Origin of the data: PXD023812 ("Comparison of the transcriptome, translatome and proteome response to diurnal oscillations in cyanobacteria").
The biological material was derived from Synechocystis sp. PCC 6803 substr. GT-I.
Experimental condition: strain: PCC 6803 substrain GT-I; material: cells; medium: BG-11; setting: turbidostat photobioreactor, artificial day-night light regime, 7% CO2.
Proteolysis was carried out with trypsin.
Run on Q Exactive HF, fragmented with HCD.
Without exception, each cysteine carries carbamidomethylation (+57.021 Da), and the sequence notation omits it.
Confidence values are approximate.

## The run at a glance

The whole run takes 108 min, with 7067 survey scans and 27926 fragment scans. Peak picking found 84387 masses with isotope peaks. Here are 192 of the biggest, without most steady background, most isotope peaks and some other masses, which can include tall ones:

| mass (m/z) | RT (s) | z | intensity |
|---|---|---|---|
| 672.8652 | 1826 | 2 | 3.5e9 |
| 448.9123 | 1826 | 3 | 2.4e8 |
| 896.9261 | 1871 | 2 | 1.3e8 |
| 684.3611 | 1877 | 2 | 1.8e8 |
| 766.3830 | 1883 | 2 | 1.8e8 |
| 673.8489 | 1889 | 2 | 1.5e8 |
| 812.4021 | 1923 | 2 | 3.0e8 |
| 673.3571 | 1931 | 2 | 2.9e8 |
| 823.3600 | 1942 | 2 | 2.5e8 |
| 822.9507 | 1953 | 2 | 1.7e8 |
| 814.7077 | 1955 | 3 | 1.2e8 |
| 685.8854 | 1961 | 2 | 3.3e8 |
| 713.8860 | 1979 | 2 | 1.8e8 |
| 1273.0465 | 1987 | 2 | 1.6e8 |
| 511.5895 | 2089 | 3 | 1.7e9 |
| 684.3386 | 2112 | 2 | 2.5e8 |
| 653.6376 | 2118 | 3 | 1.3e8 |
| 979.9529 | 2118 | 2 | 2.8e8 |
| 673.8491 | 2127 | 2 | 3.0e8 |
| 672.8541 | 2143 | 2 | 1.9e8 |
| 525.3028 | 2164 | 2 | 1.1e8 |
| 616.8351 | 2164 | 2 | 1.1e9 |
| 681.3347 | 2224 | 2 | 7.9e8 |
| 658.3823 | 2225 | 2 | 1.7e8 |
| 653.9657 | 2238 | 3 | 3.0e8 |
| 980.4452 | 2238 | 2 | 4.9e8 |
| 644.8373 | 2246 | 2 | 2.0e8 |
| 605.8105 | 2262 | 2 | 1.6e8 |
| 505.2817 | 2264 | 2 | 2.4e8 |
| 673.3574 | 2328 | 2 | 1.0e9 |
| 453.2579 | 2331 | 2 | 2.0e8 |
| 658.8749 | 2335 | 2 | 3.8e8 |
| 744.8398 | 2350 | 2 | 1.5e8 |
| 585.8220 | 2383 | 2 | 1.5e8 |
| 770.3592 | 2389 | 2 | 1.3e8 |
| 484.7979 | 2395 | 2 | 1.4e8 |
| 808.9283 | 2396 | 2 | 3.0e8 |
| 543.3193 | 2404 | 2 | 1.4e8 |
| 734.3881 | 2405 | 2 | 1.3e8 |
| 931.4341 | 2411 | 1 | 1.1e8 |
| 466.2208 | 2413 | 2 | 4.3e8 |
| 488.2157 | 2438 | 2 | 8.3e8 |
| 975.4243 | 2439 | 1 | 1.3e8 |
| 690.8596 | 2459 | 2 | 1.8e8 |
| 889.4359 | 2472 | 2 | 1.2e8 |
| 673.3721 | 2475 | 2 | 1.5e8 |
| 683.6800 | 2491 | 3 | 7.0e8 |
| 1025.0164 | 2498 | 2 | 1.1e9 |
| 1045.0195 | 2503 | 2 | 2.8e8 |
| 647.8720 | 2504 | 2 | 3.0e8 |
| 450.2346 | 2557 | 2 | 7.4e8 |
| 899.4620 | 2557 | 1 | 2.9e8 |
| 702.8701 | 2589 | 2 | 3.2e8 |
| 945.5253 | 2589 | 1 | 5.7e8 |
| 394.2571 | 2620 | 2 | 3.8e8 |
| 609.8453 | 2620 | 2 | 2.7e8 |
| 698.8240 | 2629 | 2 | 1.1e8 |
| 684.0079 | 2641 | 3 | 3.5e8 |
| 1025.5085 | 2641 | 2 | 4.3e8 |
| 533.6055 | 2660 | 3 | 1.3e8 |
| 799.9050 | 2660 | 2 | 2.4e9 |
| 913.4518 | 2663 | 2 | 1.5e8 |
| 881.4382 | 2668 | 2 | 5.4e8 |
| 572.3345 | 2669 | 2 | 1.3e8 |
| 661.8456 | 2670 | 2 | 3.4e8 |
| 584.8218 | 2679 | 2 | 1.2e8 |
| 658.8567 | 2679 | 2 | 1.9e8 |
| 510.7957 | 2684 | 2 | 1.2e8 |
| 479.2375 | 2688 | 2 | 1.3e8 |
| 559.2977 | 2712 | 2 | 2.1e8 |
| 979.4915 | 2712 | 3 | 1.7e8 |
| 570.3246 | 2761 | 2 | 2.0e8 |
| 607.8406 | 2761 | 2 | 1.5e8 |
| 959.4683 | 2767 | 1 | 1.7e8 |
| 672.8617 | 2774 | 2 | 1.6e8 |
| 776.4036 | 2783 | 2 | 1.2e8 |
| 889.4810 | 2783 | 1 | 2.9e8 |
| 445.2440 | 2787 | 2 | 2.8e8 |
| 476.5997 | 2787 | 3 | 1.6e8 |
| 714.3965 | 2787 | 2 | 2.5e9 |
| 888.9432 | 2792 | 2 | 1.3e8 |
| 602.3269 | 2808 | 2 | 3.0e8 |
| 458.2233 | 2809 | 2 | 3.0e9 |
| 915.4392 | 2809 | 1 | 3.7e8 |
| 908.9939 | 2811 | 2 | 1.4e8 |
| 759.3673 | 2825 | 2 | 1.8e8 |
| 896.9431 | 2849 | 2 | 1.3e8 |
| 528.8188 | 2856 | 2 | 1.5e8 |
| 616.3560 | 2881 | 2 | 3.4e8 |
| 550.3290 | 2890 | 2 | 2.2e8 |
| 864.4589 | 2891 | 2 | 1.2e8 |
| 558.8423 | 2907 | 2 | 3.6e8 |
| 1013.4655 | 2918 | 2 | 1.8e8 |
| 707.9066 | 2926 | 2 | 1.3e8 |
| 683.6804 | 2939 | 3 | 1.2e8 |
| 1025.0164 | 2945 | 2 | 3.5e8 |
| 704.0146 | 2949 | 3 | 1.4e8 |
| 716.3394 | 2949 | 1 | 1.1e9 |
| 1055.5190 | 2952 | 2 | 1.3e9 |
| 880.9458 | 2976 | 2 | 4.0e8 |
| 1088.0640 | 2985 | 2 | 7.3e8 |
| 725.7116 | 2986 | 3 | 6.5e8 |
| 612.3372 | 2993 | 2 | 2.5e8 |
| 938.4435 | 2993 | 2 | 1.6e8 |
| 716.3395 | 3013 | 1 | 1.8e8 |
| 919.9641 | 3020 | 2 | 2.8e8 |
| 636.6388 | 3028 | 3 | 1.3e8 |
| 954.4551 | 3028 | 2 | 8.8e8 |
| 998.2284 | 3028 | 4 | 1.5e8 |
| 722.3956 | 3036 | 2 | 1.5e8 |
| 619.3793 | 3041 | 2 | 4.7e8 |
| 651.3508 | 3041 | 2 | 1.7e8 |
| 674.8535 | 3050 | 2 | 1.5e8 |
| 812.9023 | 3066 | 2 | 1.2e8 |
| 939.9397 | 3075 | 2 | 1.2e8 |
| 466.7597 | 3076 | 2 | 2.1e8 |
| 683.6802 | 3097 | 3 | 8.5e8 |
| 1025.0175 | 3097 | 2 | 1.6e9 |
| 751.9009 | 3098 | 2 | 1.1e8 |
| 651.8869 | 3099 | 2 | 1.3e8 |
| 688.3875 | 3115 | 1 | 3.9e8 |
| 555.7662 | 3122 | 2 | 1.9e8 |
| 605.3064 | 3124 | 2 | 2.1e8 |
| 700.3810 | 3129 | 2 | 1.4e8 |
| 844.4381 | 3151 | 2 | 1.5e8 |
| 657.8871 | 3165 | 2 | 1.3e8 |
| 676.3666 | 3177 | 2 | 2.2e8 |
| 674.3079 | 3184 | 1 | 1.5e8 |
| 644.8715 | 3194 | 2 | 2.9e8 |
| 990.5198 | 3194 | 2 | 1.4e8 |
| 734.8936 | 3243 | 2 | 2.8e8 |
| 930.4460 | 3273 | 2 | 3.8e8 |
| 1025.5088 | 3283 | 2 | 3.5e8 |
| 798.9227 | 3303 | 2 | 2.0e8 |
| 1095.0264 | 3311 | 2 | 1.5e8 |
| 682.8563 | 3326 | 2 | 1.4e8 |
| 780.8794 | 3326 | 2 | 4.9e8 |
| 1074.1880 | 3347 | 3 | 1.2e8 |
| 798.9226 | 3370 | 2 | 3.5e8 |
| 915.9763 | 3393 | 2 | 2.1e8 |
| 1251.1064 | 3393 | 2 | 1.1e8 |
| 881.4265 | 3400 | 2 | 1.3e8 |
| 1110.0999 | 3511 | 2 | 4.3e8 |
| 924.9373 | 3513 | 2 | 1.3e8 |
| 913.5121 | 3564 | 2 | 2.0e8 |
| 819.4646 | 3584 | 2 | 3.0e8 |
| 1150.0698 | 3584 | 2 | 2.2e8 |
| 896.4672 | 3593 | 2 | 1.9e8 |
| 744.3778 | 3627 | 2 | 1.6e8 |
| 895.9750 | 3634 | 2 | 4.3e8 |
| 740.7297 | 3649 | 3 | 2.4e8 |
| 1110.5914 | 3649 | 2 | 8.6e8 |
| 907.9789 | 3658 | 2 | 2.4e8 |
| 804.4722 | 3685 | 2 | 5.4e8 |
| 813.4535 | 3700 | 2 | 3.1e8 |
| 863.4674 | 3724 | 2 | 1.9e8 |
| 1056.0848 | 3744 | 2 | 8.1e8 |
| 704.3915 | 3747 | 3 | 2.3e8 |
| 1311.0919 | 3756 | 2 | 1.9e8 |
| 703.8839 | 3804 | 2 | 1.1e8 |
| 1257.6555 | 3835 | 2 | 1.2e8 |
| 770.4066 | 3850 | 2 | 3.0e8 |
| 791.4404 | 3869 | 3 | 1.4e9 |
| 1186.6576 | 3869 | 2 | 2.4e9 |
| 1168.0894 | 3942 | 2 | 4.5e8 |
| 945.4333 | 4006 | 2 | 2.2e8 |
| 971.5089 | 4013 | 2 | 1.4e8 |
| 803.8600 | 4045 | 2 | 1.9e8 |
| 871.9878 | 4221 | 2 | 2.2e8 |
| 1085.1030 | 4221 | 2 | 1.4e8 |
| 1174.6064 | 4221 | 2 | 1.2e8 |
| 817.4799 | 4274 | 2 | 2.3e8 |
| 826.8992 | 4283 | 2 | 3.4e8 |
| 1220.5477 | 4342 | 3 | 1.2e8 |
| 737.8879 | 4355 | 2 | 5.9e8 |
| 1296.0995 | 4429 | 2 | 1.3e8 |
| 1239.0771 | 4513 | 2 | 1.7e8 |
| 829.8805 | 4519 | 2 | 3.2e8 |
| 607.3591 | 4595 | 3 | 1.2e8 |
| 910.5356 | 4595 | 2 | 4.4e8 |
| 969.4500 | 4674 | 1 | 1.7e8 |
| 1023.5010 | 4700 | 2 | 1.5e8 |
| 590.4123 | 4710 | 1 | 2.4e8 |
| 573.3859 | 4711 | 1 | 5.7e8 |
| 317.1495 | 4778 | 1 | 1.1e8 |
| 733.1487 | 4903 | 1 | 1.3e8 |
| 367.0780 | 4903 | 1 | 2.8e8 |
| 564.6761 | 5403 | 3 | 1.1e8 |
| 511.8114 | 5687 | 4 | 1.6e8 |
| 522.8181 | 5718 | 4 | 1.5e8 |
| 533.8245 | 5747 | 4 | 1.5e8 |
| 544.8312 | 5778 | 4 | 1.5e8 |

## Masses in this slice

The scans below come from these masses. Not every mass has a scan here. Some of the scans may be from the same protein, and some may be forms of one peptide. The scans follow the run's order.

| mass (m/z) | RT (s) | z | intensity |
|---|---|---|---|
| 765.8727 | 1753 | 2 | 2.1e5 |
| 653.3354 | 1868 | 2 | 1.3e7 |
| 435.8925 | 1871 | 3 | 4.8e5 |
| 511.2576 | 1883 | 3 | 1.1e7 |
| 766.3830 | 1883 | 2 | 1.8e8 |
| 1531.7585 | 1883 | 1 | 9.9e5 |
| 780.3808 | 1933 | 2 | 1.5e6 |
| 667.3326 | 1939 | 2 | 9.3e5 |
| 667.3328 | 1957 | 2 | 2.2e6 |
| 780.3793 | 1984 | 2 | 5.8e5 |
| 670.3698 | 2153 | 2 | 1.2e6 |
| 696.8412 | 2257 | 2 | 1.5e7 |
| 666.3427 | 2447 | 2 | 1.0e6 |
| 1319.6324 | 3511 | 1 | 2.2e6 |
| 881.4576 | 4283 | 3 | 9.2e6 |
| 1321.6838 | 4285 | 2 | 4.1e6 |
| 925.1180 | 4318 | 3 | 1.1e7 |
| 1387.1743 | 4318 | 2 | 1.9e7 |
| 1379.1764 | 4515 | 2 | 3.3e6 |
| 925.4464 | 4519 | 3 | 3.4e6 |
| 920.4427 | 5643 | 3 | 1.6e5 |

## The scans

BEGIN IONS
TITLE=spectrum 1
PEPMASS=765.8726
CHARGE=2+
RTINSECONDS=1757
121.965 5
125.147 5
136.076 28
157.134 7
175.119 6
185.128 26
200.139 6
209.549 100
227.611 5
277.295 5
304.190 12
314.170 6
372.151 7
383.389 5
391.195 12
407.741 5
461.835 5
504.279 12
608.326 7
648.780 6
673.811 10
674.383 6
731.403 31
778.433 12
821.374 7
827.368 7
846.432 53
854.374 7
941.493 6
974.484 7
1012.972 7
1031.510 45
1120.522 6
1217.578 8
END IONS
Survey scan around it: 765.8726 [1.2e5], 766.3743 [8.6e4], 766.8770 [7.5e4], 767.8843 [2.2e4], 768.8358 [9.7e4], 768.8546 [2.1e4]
Peptide: IAEN(+0.98)AGQN(+0.98)GAVISER
Estimated probability: 95%
Source protein: Chaperonin GroEL 1 (groEL1, Q05972)
Identified fragments:
  157.134 a2
  175.119 y1
  185.128 b2
  314.170 b3
  372.151 internal-N(+0.98)AGQ
  391.195 y3
  504.279 y4
  673.811 y13++
  674.383 y6
  731.403 y7
  846.432 y8
  974.484 y9
  1031.510 y10
  1217.578 y12

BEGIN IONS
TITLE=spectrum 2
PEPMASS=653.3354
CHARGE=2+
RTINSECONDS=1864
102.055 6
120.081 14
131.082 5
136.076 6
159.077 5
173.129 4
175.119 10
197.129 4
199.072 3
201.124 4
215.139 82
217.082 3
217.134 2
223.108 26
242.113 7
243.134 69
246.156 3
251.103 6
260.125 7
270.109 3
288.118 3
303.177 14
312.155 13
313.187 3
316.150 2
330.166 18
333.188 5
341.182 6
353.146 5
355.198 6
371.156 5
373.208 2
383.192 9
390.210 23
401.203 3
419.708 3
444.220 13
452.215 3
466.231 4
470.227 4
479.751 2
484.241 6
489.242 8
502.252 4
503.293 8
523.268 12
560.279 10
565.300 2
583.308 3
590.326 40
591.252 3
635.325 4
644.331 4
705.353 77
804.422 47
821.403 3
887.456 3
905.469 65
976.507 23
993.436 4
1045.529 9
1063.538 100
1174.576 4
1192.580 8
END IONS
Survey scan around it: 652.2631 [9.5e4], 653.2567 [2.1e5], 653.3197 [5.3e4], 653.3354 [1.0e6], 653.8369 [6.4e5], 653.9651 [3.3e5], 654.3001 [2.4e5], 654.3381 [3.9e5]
Peptide: LESATVDSLGSAR
Estimated probability: 99%
Source protein: Chaperonin GroEL 1 (groEL1, Q05972)
Identified fragments:
  102.055 Imm-E
  131.082 internal-SA-CO
  159.077 internal-SA
  173.129 internal-TV-CO
  175.119 y1
  199.072 internal-ES-H2O
  201.124 internal-TV
  215.139 a2
  217.082 internal-ES
  242.113 internal-SAT-H2O
  243.134 b2
  246.156 y2
  260.125 internal-SAT
  270.109 internal-ESA-H2O
  288.118 internal-ESA
  312.155 b3-H2O
  316.150 internal-TVD
  330.166 b3
  333.188 y3
  373.208 a4
  383.192 b4-H2O
  390.210 y4
  401.203 b4
  479.751 y10-H2O++
  484.241 b5-H2O
  502.252 b5
  503.293 y5
  523.268 y11-H2O++
  583.308 b6-H2O
  590.326 y6
  644.331 p-H2O++
  705.353 y7
  804.422 y8
  887.456 y9-H2O
  905.469 y9
  976.507 y10
  1045.529 y11-H2O
  1063.538 y11
  1174.576 y12-H2O
  1192.580 y12

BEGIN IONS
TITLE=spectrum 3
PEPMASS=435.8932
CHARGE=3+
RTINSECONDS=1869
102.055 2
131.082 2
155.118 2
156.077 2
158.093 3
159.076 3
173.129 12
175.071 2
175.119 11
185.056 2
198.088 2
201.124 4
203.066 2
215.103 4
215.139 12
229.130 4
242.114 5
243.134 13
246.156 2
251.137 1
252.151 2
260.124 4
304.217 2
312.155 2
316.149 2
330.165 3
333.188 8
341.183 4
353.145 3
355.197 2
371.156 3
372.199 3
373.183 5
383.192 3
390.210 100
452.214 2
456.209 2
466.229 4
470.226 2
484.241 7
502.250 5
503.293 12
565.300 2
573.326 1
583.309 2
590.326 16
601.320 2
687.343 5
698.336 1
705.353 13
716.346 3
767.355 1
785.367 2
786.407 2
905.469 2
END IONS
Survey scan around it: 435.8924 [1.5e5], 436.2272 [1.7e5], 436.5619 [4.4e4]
Same neutral mass as scan 2, at another charge and at about the same time. Recurring here: scan 2's y1, y2, y3, y4, y5, y6, y7 and y9.
Peptide: LESATVDSLGSAR
Estimated probability: 99%
Source protein: Chaperonin GroEL 1 (groEL1, Q05972)
Identified fragments:
  102.055 Imm-E
  131.082 internal-SA-CO
  158.093 y1-NH3
  159.076 internal-SA
  173.129 internal-TV-CO
  175.071 internal-DS-CO
  175.119 y1
  185.056 internal-DS-H2O
  201.124 internal-TV
  203.066 internal-DS
  215.103 internal-VD
  215.139 a2
  229.130 y2-NH3
  242.114 internal-SAT-H2O
  243.134 b2
  246.156 y2
  252.151 y5++
  260.124 internal-SAT
  312.155 b3-H2O
  316.149 internal-TVD
  330.165 b3
  333.188 y3
  372.199 y4-H2O
  373.183 y4-NH3
  383.192 b4-H2O
  390.210 y4
  484.241 b5-H2O
  502.250 b5
  503.293 y5
  573.326 a6
  583.309 b6-H2O
  590.326 y6
  601.320 b6
  687.343 y7-H2O
  698.336 b7-H2O
  705.353 y7
  716.346 b7
  785.367 b8-H2O
  786.407 y8-H2O
  905.469 y9

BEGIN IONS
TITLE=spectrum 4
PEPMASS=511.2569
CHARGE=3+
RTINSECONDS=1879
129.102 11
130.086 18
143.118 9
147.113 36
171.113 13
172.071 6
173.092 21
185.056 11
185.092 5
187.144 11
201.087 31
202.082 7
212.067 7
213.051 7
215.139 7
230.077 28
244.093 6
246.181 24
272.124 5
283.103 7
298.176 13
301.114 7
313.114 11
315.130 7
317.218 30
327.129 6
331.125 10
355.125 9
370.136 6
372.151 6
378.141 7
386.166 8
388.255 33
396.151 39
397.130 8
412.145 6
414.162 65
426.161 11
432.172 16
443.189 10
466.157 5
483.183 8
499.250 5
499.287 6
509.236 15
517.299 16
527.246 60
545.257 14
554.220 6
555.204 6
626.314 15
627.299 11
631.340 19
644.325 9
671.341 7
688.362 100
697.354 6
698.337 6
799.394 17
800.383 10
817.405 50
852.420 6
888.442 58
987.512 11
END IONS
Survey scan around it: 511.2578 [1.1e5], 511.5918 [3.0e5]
Peptide: DNTTIVAEGNEAAVK
Estimated probability: 99%
Source protein: Chaperonin GroEL 1 (groEL1, Q05972)
Identified fragments:
  129.102 y1-H2O
  130.086 y1-NH3
  143.118 internal-VA-CO
  147.113 y1
  171.113 internal-VA
  172.071 internal-GN
  173.092 internal-AE-CO
  187.144 internal-TI-CO
  201.087 internal-AE
  202.082 a2
  212.067 b2-H2O
  213.051 b2-NH3
  215.139 internal-TI
  230.077 b2
  244.093 internal-NE
  246.181 y2
  272.124 internal-EAA
  283.103 internal-EGN-H2O
  301.114 internal-EGN
  313.114 b3-H2O
  315.130 internal-NEA
  317.218 y3
  331.125 b3
  372.151 internal-AEGN
  386.166 internal-NEAA
  388.255 y4
  414.162 b4-H2O
  432.172 b4
  499.287 y5-H2O
  517.299 y5
  527.246 b5-H2O
  545.257 b5
  626.314 b6-H2O
  627.299 b6-NH3
  631.340 y6
  644.325 b6
  671.341 y7-NH3
  688.362 y7
  697.354 b7-H2O
  698.337 b7-NH3
  799.394 y8-H2O
  800.383 y8-NH3
  817.405 y8
  888.442 y9
  987.512 y10

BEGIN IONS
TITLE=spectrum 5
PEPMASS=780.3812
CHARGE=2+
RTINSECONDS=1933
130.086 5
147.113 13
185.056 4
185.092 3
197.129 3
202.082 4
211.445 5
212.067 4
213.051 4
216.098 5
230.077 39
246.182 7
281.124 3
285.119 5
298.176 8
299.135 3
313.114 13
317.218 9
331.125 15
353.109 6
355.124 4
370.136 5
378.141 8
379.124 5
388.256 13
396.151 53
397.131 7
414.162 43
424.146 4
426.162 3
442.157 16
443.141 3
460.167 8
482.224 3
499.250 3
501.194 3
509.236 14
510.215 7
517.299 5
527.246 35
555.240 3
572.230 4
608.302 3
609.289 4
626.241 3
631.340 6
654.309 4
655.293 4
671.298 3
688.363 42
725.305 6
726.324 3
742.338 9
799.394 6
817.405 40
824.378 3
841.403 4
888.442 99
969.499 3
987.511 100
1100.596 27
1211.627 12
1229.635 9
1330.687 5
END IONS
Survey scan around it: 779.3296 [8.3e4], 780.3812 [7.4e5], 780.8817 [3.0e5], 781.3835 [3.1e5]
Compared with scan 4, the neutral mass is about 28.00 Da heavier. Recurring here: scan 4's y3, y4, y5, y6, y7, y8, y9 and y10. Moved by the same mass: scan 4's b4 to 460.167.
Peptide: DNTT(+27.99)IVAEGNEAAVK
Estimated probability: 90%
Source protein: Chaperonin GroEL 1 (groEL1, Q05972)
Identified fragments:
  130.086 y1-NH3
  147.113 y1
  202.082 a2
  212.067 b2-H2O
  213.051 b2-NH3
  216.098 internal-NT
  230.077 b2
  246.182 y2
  313.114 b3-H2O
  317.218 y3
  331.125 b3
  388.256 y4
  442.157 b4-H2O
  443.141 b4-NH3
  460.167 b4
  517.299 y5
  555.240 b5-H2O
  631.340 y6
  654.309 b6-H2O
  655.293 b6-NH3
  688.363 y7
  726.324 b7-NH3
  799.394 y8-H2O
  817.405 y8
  888.442 y9
  969.499 y10-H2O
  987.511 y10
  1100.596 y11
  1211.627 y12-H2O
  1229.635 y12
  1330.687 y13

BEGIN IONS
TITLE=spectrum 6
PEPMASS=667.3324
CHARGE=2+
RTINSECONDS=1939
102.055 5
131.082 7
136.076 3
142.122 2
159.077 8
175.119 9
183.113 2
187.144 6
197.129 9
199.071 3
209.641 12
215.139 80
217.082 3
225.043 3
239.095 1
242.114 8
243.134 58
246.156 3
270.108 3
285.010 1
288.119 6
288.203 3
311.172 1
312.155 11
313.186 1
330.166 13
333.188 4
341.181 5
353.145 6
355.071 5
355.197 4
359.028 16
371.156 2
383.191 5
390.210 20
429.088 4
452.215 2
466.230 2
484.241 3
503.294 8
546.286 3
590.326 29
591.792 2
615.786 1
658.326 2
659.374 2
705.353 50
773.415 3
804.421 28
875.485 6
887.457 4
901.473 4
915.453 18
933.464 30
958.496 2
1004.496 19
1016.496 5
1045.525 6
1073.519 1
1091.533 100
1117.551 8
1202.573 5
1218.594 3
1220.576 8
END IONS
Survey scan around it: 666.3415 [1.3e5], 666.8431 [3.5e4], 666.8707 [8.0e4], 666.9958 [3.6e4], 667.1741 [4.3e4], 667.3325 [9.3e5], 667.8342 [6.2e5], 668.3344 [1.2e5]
Compared with scan 3, the neutral mass is about 27.99 Da heavier. Shared peaks include that scan's b3, y1, y2, y3, y4, y5, y6 and y7. Shifted by that mass: scan 3's y9 to 933.464.
Peptide: LESAT(+27.99)VDSLGSAR
Estimated probability: 90%
Source protein: Chaperonin GroEL 1 (groEL1, Q05972)
Identified fragments:
  102.055 Imm-E
  131.082 internal-SA-CO
  159.077 internal-SA
  175.119 y1
  199.071 internal-ES-H2O
  215.139 a2
  217.082 internal-ES
  243.134 b2
  246.156 y2
  270.108 internal-ESA-H2O
  288.119 internal-ESA
  312.155 b3-H2O
  330.166 b3
  333.188 y3
  383.191 b4-H2O
  390.210 y4
  503.294 y5
  590.326 y6
  658.326 p-H2O++
  705.353 y7
  804.421 y8
  915.453 y9-H2O
  933.464 y9
  1004.496 y10
  1073.519 y11-H2O
  1091.533 y11
  1202.573 y12-H2O
  1220.576 y12

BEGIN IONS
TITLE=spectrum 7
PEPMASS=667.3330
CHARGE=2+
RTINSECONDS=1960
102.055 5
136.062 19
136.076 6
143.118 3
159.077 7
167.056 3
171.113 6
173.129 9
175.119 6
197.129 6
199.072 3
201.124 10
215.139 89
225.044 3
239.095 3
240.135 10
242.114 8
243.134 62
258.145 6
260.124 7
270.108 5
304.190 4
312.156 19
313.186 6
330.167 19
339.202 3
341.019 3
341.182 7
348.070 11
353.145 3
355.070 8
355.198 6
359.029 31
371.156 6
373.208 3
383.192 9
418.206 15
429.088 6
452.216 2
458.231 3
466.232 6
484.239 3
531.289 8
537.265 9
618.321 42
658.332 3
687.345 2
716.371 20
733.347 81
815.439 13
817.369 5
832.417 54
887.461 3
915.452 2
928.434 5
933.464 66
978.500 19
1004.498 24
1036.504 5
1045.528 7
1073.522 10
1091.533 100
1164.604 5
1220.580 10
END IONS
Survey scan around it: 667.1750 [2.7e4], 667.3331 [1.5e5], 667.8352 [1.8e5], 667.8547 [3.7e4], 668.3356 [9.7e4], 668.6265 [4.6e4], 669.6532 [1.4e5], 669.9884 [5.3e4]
The same precursor as scan 6 and at about the same time. A modification may sit on another residue here, which would move the fragments between the two sites. Shared peaks include scan 6's b2, b3, y1, y9, y10, y11 and y12.
Peptide: LESATVDSLGS(+27.99)AR
Estimated probability: 85%
Source protein: Chaperonin GroEL 1 (groEL1, Q05972)
Identified fragments:
  102.055 Imm-E
  143.118 internal-LG-CO
  159.077 internal-SA
  171.113 internal-LG
  173.129 internal-TV-CO
  175.119 y1
  201.124 internal-TV
  215.139 a2
  240.135 internal-SLG-H2O
  242.114 internal-SAT-H2O
  243.134 b2
  258.145 internal-SLG
  260.124 internal-SAT
  312.156 b3-H2O
  330.167 b3
  383.192 b4-H2O
  418.206 y4
  458.231 y9-H2O++
  484.239 b5-H2O
  531.289 y5
  537.265 y11-H2O++
  618.321 y6
  658.332 p-H2O++
  733.347 y7
  832.417 y8
  915.452 y9-H2O
  933.464 y9
  1004.498 y10
  1073.522 y11-H2O
  1091.533 y11
  1220.580 y12

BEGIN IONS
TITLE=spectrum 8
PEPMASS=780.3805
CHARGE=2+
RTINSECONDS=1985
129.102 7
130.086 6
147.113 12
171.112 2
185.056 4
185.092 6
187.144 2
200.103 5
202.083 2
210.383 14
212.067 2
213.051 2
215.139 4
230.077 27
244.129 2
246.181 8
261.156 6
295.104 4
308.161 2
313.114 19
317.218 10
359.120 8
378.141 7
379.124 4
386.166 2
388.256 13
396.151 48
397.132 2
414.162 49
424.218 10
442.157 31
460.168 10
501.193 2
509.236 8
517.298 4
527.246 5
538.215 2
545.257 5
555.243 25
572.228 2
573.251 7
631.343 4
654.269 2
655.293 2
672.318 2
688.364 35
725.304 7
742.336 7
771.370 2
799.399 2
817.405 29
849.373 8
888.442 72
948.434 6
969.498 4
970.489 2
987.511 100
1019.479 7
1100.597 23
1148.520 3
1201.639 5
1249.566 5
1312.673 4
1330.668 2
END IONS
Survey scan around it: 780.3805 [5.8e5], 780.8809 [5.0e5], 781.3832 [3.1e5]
Same precursor as scan 5. A modification may sit on another residue here, which would move the fragments between the two sites. The peaks in common include that scan's y4, y5, y6, y7, y8, y9, y10 and y11.
Peptide: DNT(+27.99)TIVAEGNEAAVK
Estimated probability: 85%
Other possibilities: DNTT(+27.99)IVAEGNEAAVK (confidence 5%)
Source protein: Chaperonin GroEL 1 (groEL1, Q05972)
Identified fragments (first sequence):
  129.102 y1-H2O
  130.086 y1-NH3
  147.113 y1
  171.112 internal-VA
  187.144 internal-TI-CO
  202.083 a2
  212.067 b2-H2O
  213.051 b2-NH3
  215.139 internal-TI
  230.077 b2
  246.181 y2
  317.218 y3
  359.120 b3
  386.166 internal-NEAA
  388.256 y4
  442.157 b4-H2O
  460.168 b4
  517.298 y5
  545.257 a5
  555.243 b5-H2O
  573.251 b5
  631.343 y6
  655.293 b6-NH3
  672.318 b6
  688.364 y7
  771.370 p-H2O++
  799.399 y8-H2O
  817.405 y8
  888.442 y9
  969.498 y10-H2O
  970.489 y10-NH3
  987.511 y10
  1100.597 y11
  1201.639 y12
  1312.673 y13-H2O

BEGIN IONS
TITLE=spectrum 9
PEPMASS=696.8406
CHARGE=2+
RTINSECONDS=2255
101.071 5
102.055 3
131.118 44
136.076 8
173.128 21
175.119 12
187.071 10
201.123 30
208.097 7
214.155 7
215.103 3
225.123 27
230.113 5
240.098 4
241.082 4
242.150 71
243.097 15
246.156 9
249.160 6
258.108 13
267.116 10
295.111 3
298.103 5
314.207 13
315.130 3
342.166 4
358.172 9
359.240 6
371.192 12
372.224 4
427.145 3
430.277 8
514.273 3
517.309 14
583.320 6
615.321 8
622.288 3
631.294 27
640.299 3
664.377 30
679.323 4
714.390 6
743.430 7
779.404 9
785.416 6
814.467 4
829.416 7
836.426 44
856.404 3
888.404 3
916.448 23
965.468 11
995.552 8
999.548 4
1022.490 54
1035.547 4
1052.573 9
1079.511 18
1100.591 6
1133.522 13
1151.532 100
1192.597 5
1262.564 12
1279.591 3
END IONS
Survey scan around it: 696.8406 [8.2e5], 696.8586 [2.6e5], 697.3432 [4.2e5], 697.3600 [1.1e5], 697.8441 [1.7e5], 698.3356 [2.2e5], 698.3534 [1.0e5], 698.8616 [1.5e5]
Peptide: IQEGEGDFSALAR
Estimated probability: 99%
Source protein: peptidylprolyl isomerase (slr0208, Q55780)
Identified fragments:
  101.071 Imm-Q
  102.055 Imm-E
  175.119 y1
  187.071 internal-EG
  214.155 a2
  225.123 b2-NH3
  230.113 internal-QE-CO
  240.098 internal-QE-H2O
  242.150 b2
  246.156 y2
  258.108 internal-QE
  315.130 internal-QEG
  359.240 y3
  371.192 b3
  430.277 y4
  517.309 y5
  631.294 y12-H2O++
  640.299 y12++
  664.377 y6
  779.404 y7
  836.426 y8
  965.468 y9
  1022.490 y10
  1133.522 y11-H2O
  1151.532 y11
  1262.564 y12-NH3
  1279.591 y12

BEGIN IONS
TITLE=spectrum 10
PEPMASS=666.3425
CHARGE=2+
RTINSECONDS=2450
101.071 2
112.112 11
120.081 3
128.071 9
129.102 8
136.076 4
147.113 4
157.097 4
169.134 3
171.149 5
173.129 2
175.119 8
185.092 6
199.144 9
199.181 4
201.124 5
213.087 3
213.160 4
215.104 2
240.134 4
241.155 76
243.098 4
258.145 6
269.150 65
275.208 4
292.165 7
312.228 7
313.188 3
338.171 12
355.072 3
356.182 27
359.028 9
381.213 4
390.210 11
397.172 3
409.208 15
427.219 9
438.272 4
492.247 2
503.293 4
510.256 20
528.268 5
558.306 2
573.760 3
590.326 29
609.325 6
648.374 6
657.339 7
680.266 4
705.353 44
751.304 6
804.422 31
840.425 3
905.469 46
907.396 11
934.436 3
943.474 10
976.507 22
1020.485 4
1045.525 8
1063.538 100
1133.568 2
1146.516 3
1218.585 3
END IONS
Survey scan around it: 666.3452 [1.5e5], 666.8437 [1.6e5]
Relative to scan 3, the neutral mass is about 26.01 Da heavier. The peaks in common include that scan's y1, y4, y5, y6, y7 and y9. Shifted by that mass: that scan's b2 to 269.150, b3 to 356.182, b5 to 528.268.
Peptide: (+26.02)-LESATVDSLGSAR
Estimated probability: 75%
Source protein: Chaperonin GroEL 1 (groEL1, Q05972), if the peptide is right
Identified fragments:
  112.112 a1
  173.129 internal-TV-CO
  175.119 y1
  201.124 internal-TV
  215.104 internal-VD
  240.134 internal-SLG-H2O
  241.155 a2
  258.145 internal-SLG
  269.150 b2
  338.171 b3-H2O
  356.182 b3
  390.210 y4
  409.208 b4-H2O
  427.219 b4
  503.293 y5
  510.256 b5-H2O
  528.268 b5
  590.326 y6
  609.325 b6-H2O
  657.339 p-H2O++
  705.353 y7
  804.422 y8
  905.469 y9
  976.507 y10
  1045.525 y11-H2O
  1063.538 y11

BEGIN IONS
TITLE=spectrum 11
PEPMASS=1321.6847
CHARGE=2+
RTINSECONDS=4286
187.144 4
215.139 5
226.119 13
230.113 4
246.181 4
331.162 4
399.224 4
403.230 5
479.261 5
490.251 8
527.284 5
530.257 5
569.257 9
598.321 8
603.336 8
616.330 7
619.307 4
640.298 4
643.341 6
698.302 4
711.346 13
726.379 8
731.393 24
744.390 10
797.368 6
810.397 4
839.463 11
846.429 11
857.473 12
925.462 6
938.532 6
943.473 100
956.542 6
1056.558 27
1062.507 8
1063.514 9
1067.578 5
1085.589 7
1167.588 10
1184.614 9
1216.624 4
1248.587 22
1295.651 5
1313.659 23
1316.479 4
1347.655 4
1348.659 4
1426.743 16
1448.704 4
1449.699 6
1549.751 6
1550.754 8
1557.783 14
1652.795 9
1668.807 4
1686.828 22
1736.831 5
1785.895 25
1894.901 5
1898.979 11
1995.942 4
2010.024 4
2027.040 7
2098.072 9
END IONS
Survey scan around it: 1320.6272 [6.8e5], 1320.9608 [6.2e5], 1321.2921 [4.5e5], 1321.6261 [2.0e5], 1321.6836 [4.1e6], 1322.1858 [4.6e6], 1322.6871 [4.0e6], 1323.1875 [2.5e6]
Peptide: TITTQAQIVEMLEQLPDGALDEVK
Estimated probability: 99%
Source protein: Ssr6048 protein (ssr6048, Q6YRV6)
Identified fragments:
  187.144 a2
  215.139 b2
  230.113 internal-TQ
  246.181 y2
  331.162 internal-TTQ
  399.224 b4-H2O
  490.251 y4
  527.284 b5-H2O
  569.257 internal-PDGALD
  598.321 b6-H2O
  603.336 y5
  616.330 b6
  726.379 b7-H2O
  731.393 y7
  744.390 b7
  839.463 b8-H2O
  846.429 y8
  857.473 b8
  925.462 y9-H2O
  938.532 b9-H2O
  943.473 y9
  956.542 b9
  1056.558 y10
  1067.578 b10-H2O
  1085.589 b10
  1167.588 y11-NH3
  1184.614 y11
  1216.624 b11
  1295.651 y12-H2O
  1313.659 y12
  1426.743 y13
  1557.783 y14
  1668.807 y15-H2O
  1686.828 y15
  1785.895 y16
  1898.979 y17
  2010.024 y18-NH3
  2027.040 y18
  2098.072 y19
Probably co-isolated: MTPQPGVPAEEAAAAVAAESSTGTWTTVWTDNLTDLDR, 3+, precursor 1320.63. Ions: y3 403.230, y5 619.307, b7 711.346, y9 1062.507, y10 1248.587, y11 1347.655, y12 1448.704, y13 1549.751

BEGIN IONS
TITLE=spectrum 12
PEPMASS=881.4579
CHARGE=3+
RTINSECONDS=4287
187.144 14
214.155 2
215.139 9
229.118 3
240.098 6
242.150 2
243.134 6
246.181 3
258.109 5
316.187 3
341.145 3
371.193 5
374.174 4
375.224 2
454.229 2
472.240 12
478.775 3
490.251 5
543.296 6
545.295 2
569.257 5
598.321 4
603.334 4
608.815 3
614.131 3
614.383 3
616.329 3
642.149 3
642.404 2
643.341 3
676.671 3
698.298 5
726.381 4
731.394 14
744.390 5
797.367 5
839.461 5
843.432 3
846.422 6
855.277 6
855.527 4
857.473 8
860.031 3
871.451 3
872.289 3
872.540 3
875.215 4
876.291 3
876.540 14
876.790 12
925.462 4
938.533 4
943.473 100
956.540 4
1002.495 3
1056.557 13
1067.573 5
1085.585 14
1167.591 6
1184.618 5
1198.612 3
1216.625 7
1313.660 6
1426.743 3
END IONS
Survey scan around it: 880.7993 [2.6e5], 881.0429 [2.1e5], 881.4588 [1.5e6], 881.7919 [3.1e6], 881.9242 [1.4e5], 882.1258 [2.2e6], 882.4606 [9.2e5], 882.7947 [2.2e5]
The same neutral mass as scan 11, at another charge and at about the same time. Shared peaks include that scan's y5, y7, y8, y9, y10, y11, y12 and y13.
Peptide: TITTQAQIVEMLEQLPDGALDEVK
Estimated probability: 99%
Source protein: Ssr6048 protein (ssr6048, Q6YRV6)
Identified fragments:
  187.144 a2
  214.155 internal-QI-CO
  215.139 b2
  229.118 internal-VE
  240.098 internal-EQ-H2O
  242.150 internal-QI
  243.134 internal-LE
  246.181 y2
  258.109 internal-EQ
  316.187 b3
  341.145 internal-PDGA
  371.193 internal-LEQ
  374.174 internal-EML
  375.224 y3
  454.229 internal-QLPD
  472.240 y9++
  490.251 y4
  545.295 b5
  569.257 internal-PDGALD
  598.321 b6-H2O
  603.334 y5
  616.329 b6
  726.381 b7-H2O
  731.394 y7
  744.390 b7
  839.461 b8-H2O
  846.422 y8
  857.473 b8
  925.462 y9-H2O
  938.533 b9-H2O
  943.473 y9
  956.540 b9
  1056.557 y10
  1067.573 b10-H2O
  1085.585 b10
  1167.591 y11-NH3
  1184.618 y11
  1198.612 b11-H2O
  1216.625 b11
  1313.660 y12
  1426.743 y13

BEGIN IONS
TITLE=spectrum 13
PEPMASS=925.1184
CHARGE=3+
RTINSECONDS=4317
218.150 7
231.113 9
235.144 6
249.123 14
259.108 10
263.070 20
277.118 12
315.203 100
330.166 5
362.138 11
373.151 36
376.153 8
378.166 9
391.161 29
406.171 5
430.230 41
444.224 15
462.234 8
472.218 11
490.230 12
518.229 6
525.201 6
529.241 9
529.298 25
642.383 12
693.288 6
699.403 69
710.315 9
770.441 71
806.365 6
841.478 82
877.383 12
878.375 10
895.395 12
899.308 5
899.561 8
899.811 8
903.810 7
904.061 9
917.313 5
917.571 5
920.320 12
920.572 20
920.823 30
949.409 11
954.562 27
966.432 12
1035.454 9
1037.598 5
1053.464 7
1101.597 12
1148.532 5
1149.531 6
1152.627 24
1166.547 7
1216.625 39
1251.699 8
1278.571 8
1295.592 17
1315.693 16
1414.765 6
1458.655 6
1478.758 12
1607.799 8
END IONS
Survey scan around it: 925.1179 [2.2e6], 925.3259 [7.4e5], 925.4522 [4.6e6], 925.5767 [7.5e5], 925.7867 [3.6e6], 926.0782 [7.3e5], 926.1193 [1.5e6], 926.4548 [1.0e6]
Peptide: EFNVGYNAASLEYVDM(+15.99)LAAGIVDPAK
Estimated probability: 99%
Source protein: Chaperonin GroEL 1 (groEL1, Q05972)
Identified fragments:
  218.150 y2
  249.123 a2
  259.108 b2-H2O
  263.070 internal-DM(+15.99)
  277.118 b2
  315.203 y3
  330.166 internal-SLE
  362.138 internal-VDM(+15.99)
  373.151 b3-H2O
  376.153 internal-DM(+15.99)L
  378.166 internal-YVD
  391.161 b3
  406.171 internal-GYNA
  430.230 y4
  462.234 a4
  472.218 b4-H2O
  490.230 b4
  525.201 internal-YVDM(+15.99)
  529.241 b5-H2O
  529.298 y5
  642.383 y6
  693.288 b6-NH3
  699.403 y7
  710.315 b6
  770.441 y8
  841.478 y9
  877.383 b8-H2O
  878.375 b8-NH3
  895.395 b8
  949.409 b9-NH3
  954.562 y10
  966.432 b9
  1035.454 b10-H2O
  1037.598 y11-CH4SO
  1053.464 b10
  1101.597 y11
  1148.532 b11-H2O
  1149.531 b11-NH3
  1152.627 y12-CH4SO
  1166.547 b11
  1216.625 y12
  1251.699 y13-CH4SO
  1278.571 b12-NH3
  1295.592 b12
  1315.693 y13
  1414.765 y14-CH4SO
  1458.655 b13
  1478.758 y14
  1607.799 y15

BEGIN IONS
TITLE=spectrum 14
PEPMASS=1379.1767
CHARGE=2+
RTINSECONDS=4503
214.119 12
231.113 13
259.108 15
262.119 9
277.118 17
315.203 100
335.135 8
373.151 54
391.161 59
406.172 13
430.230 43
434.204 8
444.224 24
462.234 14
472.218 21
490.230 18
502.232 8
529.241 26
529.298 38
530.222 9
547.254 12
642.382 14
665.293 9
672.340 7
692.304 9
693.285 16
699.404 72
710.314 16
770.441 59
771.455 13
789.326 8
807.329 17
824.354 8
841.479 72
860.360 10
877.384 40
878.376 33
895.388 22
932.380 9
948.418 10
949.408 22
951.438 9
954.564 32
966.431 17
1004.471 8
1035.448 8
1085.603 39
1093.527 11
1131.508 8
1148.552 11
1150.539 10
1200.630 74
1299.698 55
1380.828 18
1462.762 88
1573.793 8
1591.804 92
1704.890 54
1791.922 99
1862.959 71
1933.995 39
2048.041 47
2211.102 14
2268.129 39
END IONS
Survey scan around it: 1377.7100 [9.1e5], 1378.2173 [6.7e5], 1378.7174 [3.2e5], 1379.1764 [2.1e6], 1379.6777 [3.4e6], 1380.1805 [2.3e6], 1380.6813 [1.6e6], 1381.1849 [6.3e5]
Relative to scan 13, this peptide measures about 15.99 Da lighter. Recurring here: that scan's y3, y4, y5, y6, y7, y8, y9 and y10. Shifted by that mass: that scan's y11 to 1085.603, y12 to 1200.630, y13 to 1299.698, y14 to 1462.762, y15 to 1591.804.
Peptide: EFNVGYNAASLEYVDMLAAGIVDPAK
Estimated probability: 99%
Source protein: Chaperonin GroEL 1 (groEL1, Q05972)
Identified fragments:
  214.119 internal-NV
  259.108 b2-H2O
  262.119 internal-FN
  277.118 b2
  315.203 y3
  335.135 internal-GYN
  373.151 b3-H2O
  391.161 b3
  406.172 internal-GYNA
  430.230 y4
  434.204 internal-NVGY
  462.234 a4
  472.218 b4-H2O
  490.230 b4
  529.241 b5-H2O
  529.298 y5
  530.222 b5-NH3
  547.254 b5
  642.382 y6
  692.304 b6-H2O
  693.285 b6-NH3
  699.404 y7
  710.314 b6
  770.441 y8
  807.329 b7-NH3
  824.354 b7
  841.479 y9
  877.384 b8-H2O
  878.376 b8-NH3
  895.388 b8
  948.418 b9-H2O
  949.408 b9-NH3
  954.564 y10
  966.431 b9
  1035.448 b10-H2O
  1085.603 y11
  1200.630 y12
  1299.698 y13
  1462.762 y14
  1573.793 y15-H2O
  1591.804 y15
  1704.890 y16
  1791.922 y17
  1862.959 y18
  1933.995 y19
  2048.041 y20
  2211.102 y21
  2268.129 y22

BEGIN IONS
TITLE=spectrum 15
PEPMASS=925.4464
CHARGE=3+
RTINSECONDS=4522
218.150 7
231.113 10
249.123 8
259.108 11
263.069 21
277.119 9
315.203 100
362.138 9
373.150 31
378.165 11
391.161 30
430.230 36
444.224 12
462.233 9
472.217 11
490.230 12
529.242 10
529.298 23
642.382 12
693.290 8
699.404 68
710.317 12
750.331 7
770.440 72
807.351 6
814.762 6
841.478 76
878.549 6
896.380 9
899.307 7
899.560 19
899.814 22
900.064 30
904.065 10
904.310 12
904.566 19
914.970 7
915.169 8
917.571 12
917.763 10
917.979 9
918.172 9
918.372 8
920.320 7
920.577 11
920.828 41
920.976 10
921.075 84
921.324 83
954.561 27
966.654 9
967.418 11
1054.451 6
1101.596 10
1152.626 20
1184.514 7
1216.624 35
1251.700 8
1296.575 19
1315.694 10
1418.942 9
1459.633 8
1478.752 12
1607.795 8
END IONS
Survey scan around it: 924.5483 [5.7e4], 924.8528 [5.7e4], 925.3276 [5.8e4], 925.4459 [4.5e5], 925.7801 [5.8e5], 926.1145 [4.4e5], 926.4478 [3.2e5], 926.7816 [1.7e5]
Against scan 13, this peptide measures about 0.98 Da heavier. Shared peaks include scan 13's y8, y9, y10, y11, y12, y13, y14 and y15. Shifted by that mass: scan 13's b8 to 896.380, b9 to 967.418, b10 to 1054.451, b12 to 1296.575, b13 to 1459.633.
Peptide: EFNVGYN(+0.98)AASLEYVDM(+15.99)LAAGIVDPAK
Estimated probability: 95%
Source protein: Chaperonin GroEL 1 (groEL1, Q05972)
Identified fragments:
  218.150 y2
  249.123 a2
  259.108 b2-H2O
  263.069 internal-DM(+15.99)
  277.119 b2
  315.203 y3
  362.138 internal-VDM(+15.99)
  373.150 b3-H2O
  378.165 internal-YVD
  391.161 b3
  430.230 y4
  462.233 a4
  472.217 b4-H2O
  490.230 b4
  529.242 b5-H2O
  529.298 y5
  642.382 y6
  693.290 b6-NH3
  699.404 y7
  710.317 b6
  770.440 y8
  841.478 y9
  896.380 b8
  954.561 y10
  967.418 b9
  1054.451 b10
  1101.596 y11
  1152.626 y12-CH4SO
  1216.624 y12
  1251.700 y13-CH4SO
  1296.575 b12
  1315.694 y13
  1459.633 b13
  1478.752 y14
  1607.795 y15

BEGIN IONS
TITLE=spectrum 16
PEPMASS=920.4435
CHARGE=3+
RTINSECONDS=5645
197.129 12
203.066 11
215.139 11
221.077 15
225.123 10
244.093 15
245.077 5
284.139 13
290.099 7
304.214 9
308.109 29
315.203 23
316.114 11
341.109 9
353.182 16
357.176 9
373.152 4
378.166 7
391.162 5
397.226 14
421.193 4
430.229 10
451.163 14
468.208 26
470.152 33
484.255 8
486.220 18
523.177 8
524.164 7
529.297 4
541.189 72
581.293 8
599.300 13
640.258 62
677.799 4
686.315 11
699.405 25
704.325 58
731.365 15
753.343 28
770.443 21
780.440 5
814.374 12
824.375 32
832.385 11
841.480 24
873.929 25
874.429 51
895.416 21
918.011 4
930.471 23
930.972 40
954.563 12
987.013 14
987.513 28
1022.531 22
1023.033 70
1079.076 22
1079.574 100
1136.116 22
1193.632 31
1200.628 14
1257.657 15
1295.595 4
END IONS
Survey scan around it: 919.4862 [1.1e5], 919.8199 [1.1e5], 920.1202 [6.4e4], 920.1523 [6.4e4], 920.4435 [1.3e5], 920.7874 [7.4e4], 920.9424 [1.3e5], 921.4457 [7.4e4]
Peptide: unassigned

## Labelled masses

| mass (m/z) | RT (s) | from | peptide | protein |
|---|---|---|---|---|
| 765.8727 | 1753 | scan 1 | IAEN(+0.98)AGQN(+0.98)GAVISER | groEL1 |
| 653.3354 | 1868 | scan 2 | LESATVDSLGSAR | groEL1 |
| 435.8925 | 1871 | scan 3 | LESATVDSLGSAR | groEL1 |
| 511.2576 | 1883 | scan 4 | DNTTIVAEGNEAAVK | groEL1 |
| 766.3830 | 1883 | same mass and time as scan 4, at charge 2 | DNTTIVAEGNEAAVK | groEL1 |
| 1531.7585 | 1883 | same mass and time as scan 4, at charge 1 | DNTTIVAEGNEAAVK | groEL1 |
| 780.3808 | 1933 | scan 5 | DNTT(+27.99)IVAEGNEAAVK | groEL1 |
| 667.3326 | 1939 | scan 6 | LESAT(+27.99)VDSLGSAR | groEL1 |
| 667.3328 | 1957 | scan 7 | LESATVDSLGS(+27.99)AR | groEL1 |
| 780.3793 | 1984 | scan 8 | DNT(+27.99)TIVAEGNEAAVK (site uncertain) | groEL1 |
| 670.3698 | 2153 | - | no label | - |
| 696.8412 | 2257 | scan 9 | IQEGEGDFSALAR | peptidylprolyl isomerase (Q55780) |
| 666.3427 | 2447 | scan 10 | (+26.02)-LESATVDSLGSAR (uncertain) | groEL1, if the peptide is right |
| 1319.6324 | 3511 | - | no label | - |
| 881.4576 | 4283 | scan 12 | TITTQAQIVEMLEQLPDGALDEVK | Ssr6048 protein (Q6YRV6) |
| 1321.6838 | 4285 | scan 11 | TITTQAQIVEMLEQLPDGALDEVK | Ssr6048 protein (Q6YRV6) |
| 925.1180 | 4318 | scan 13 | EFNVGYNAASLEYVDM(+15.99)LAAGIVDPAK | groEL1 |
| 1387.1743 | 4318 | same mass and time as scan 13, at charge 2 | EFNVGYNAASLEYVDM(+15.99)LAAGIVDPAK | groEL1 |
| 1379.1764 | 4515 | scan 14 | EFNVGYNAASLEYVDMLAAGIVDPAK | groEL1 |
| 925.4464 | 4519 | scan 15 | EFNVGYN(+0.98)AASLEYVDM(+15.99)LAAGIVDPAK | groEL1 |
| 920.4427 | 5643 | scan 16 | no label | - |

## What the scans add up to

- Scans 1, 2, 3, 4, 5, 6, 7, 8, 13, 14 and 15: 4 peptides of Chaperonin GroEL 1 (groEL1, Q05972). These scans cover residues 308-320, 327-341, 454-468 and 473-498 of its 541 residues. Scan 10 may belong here too.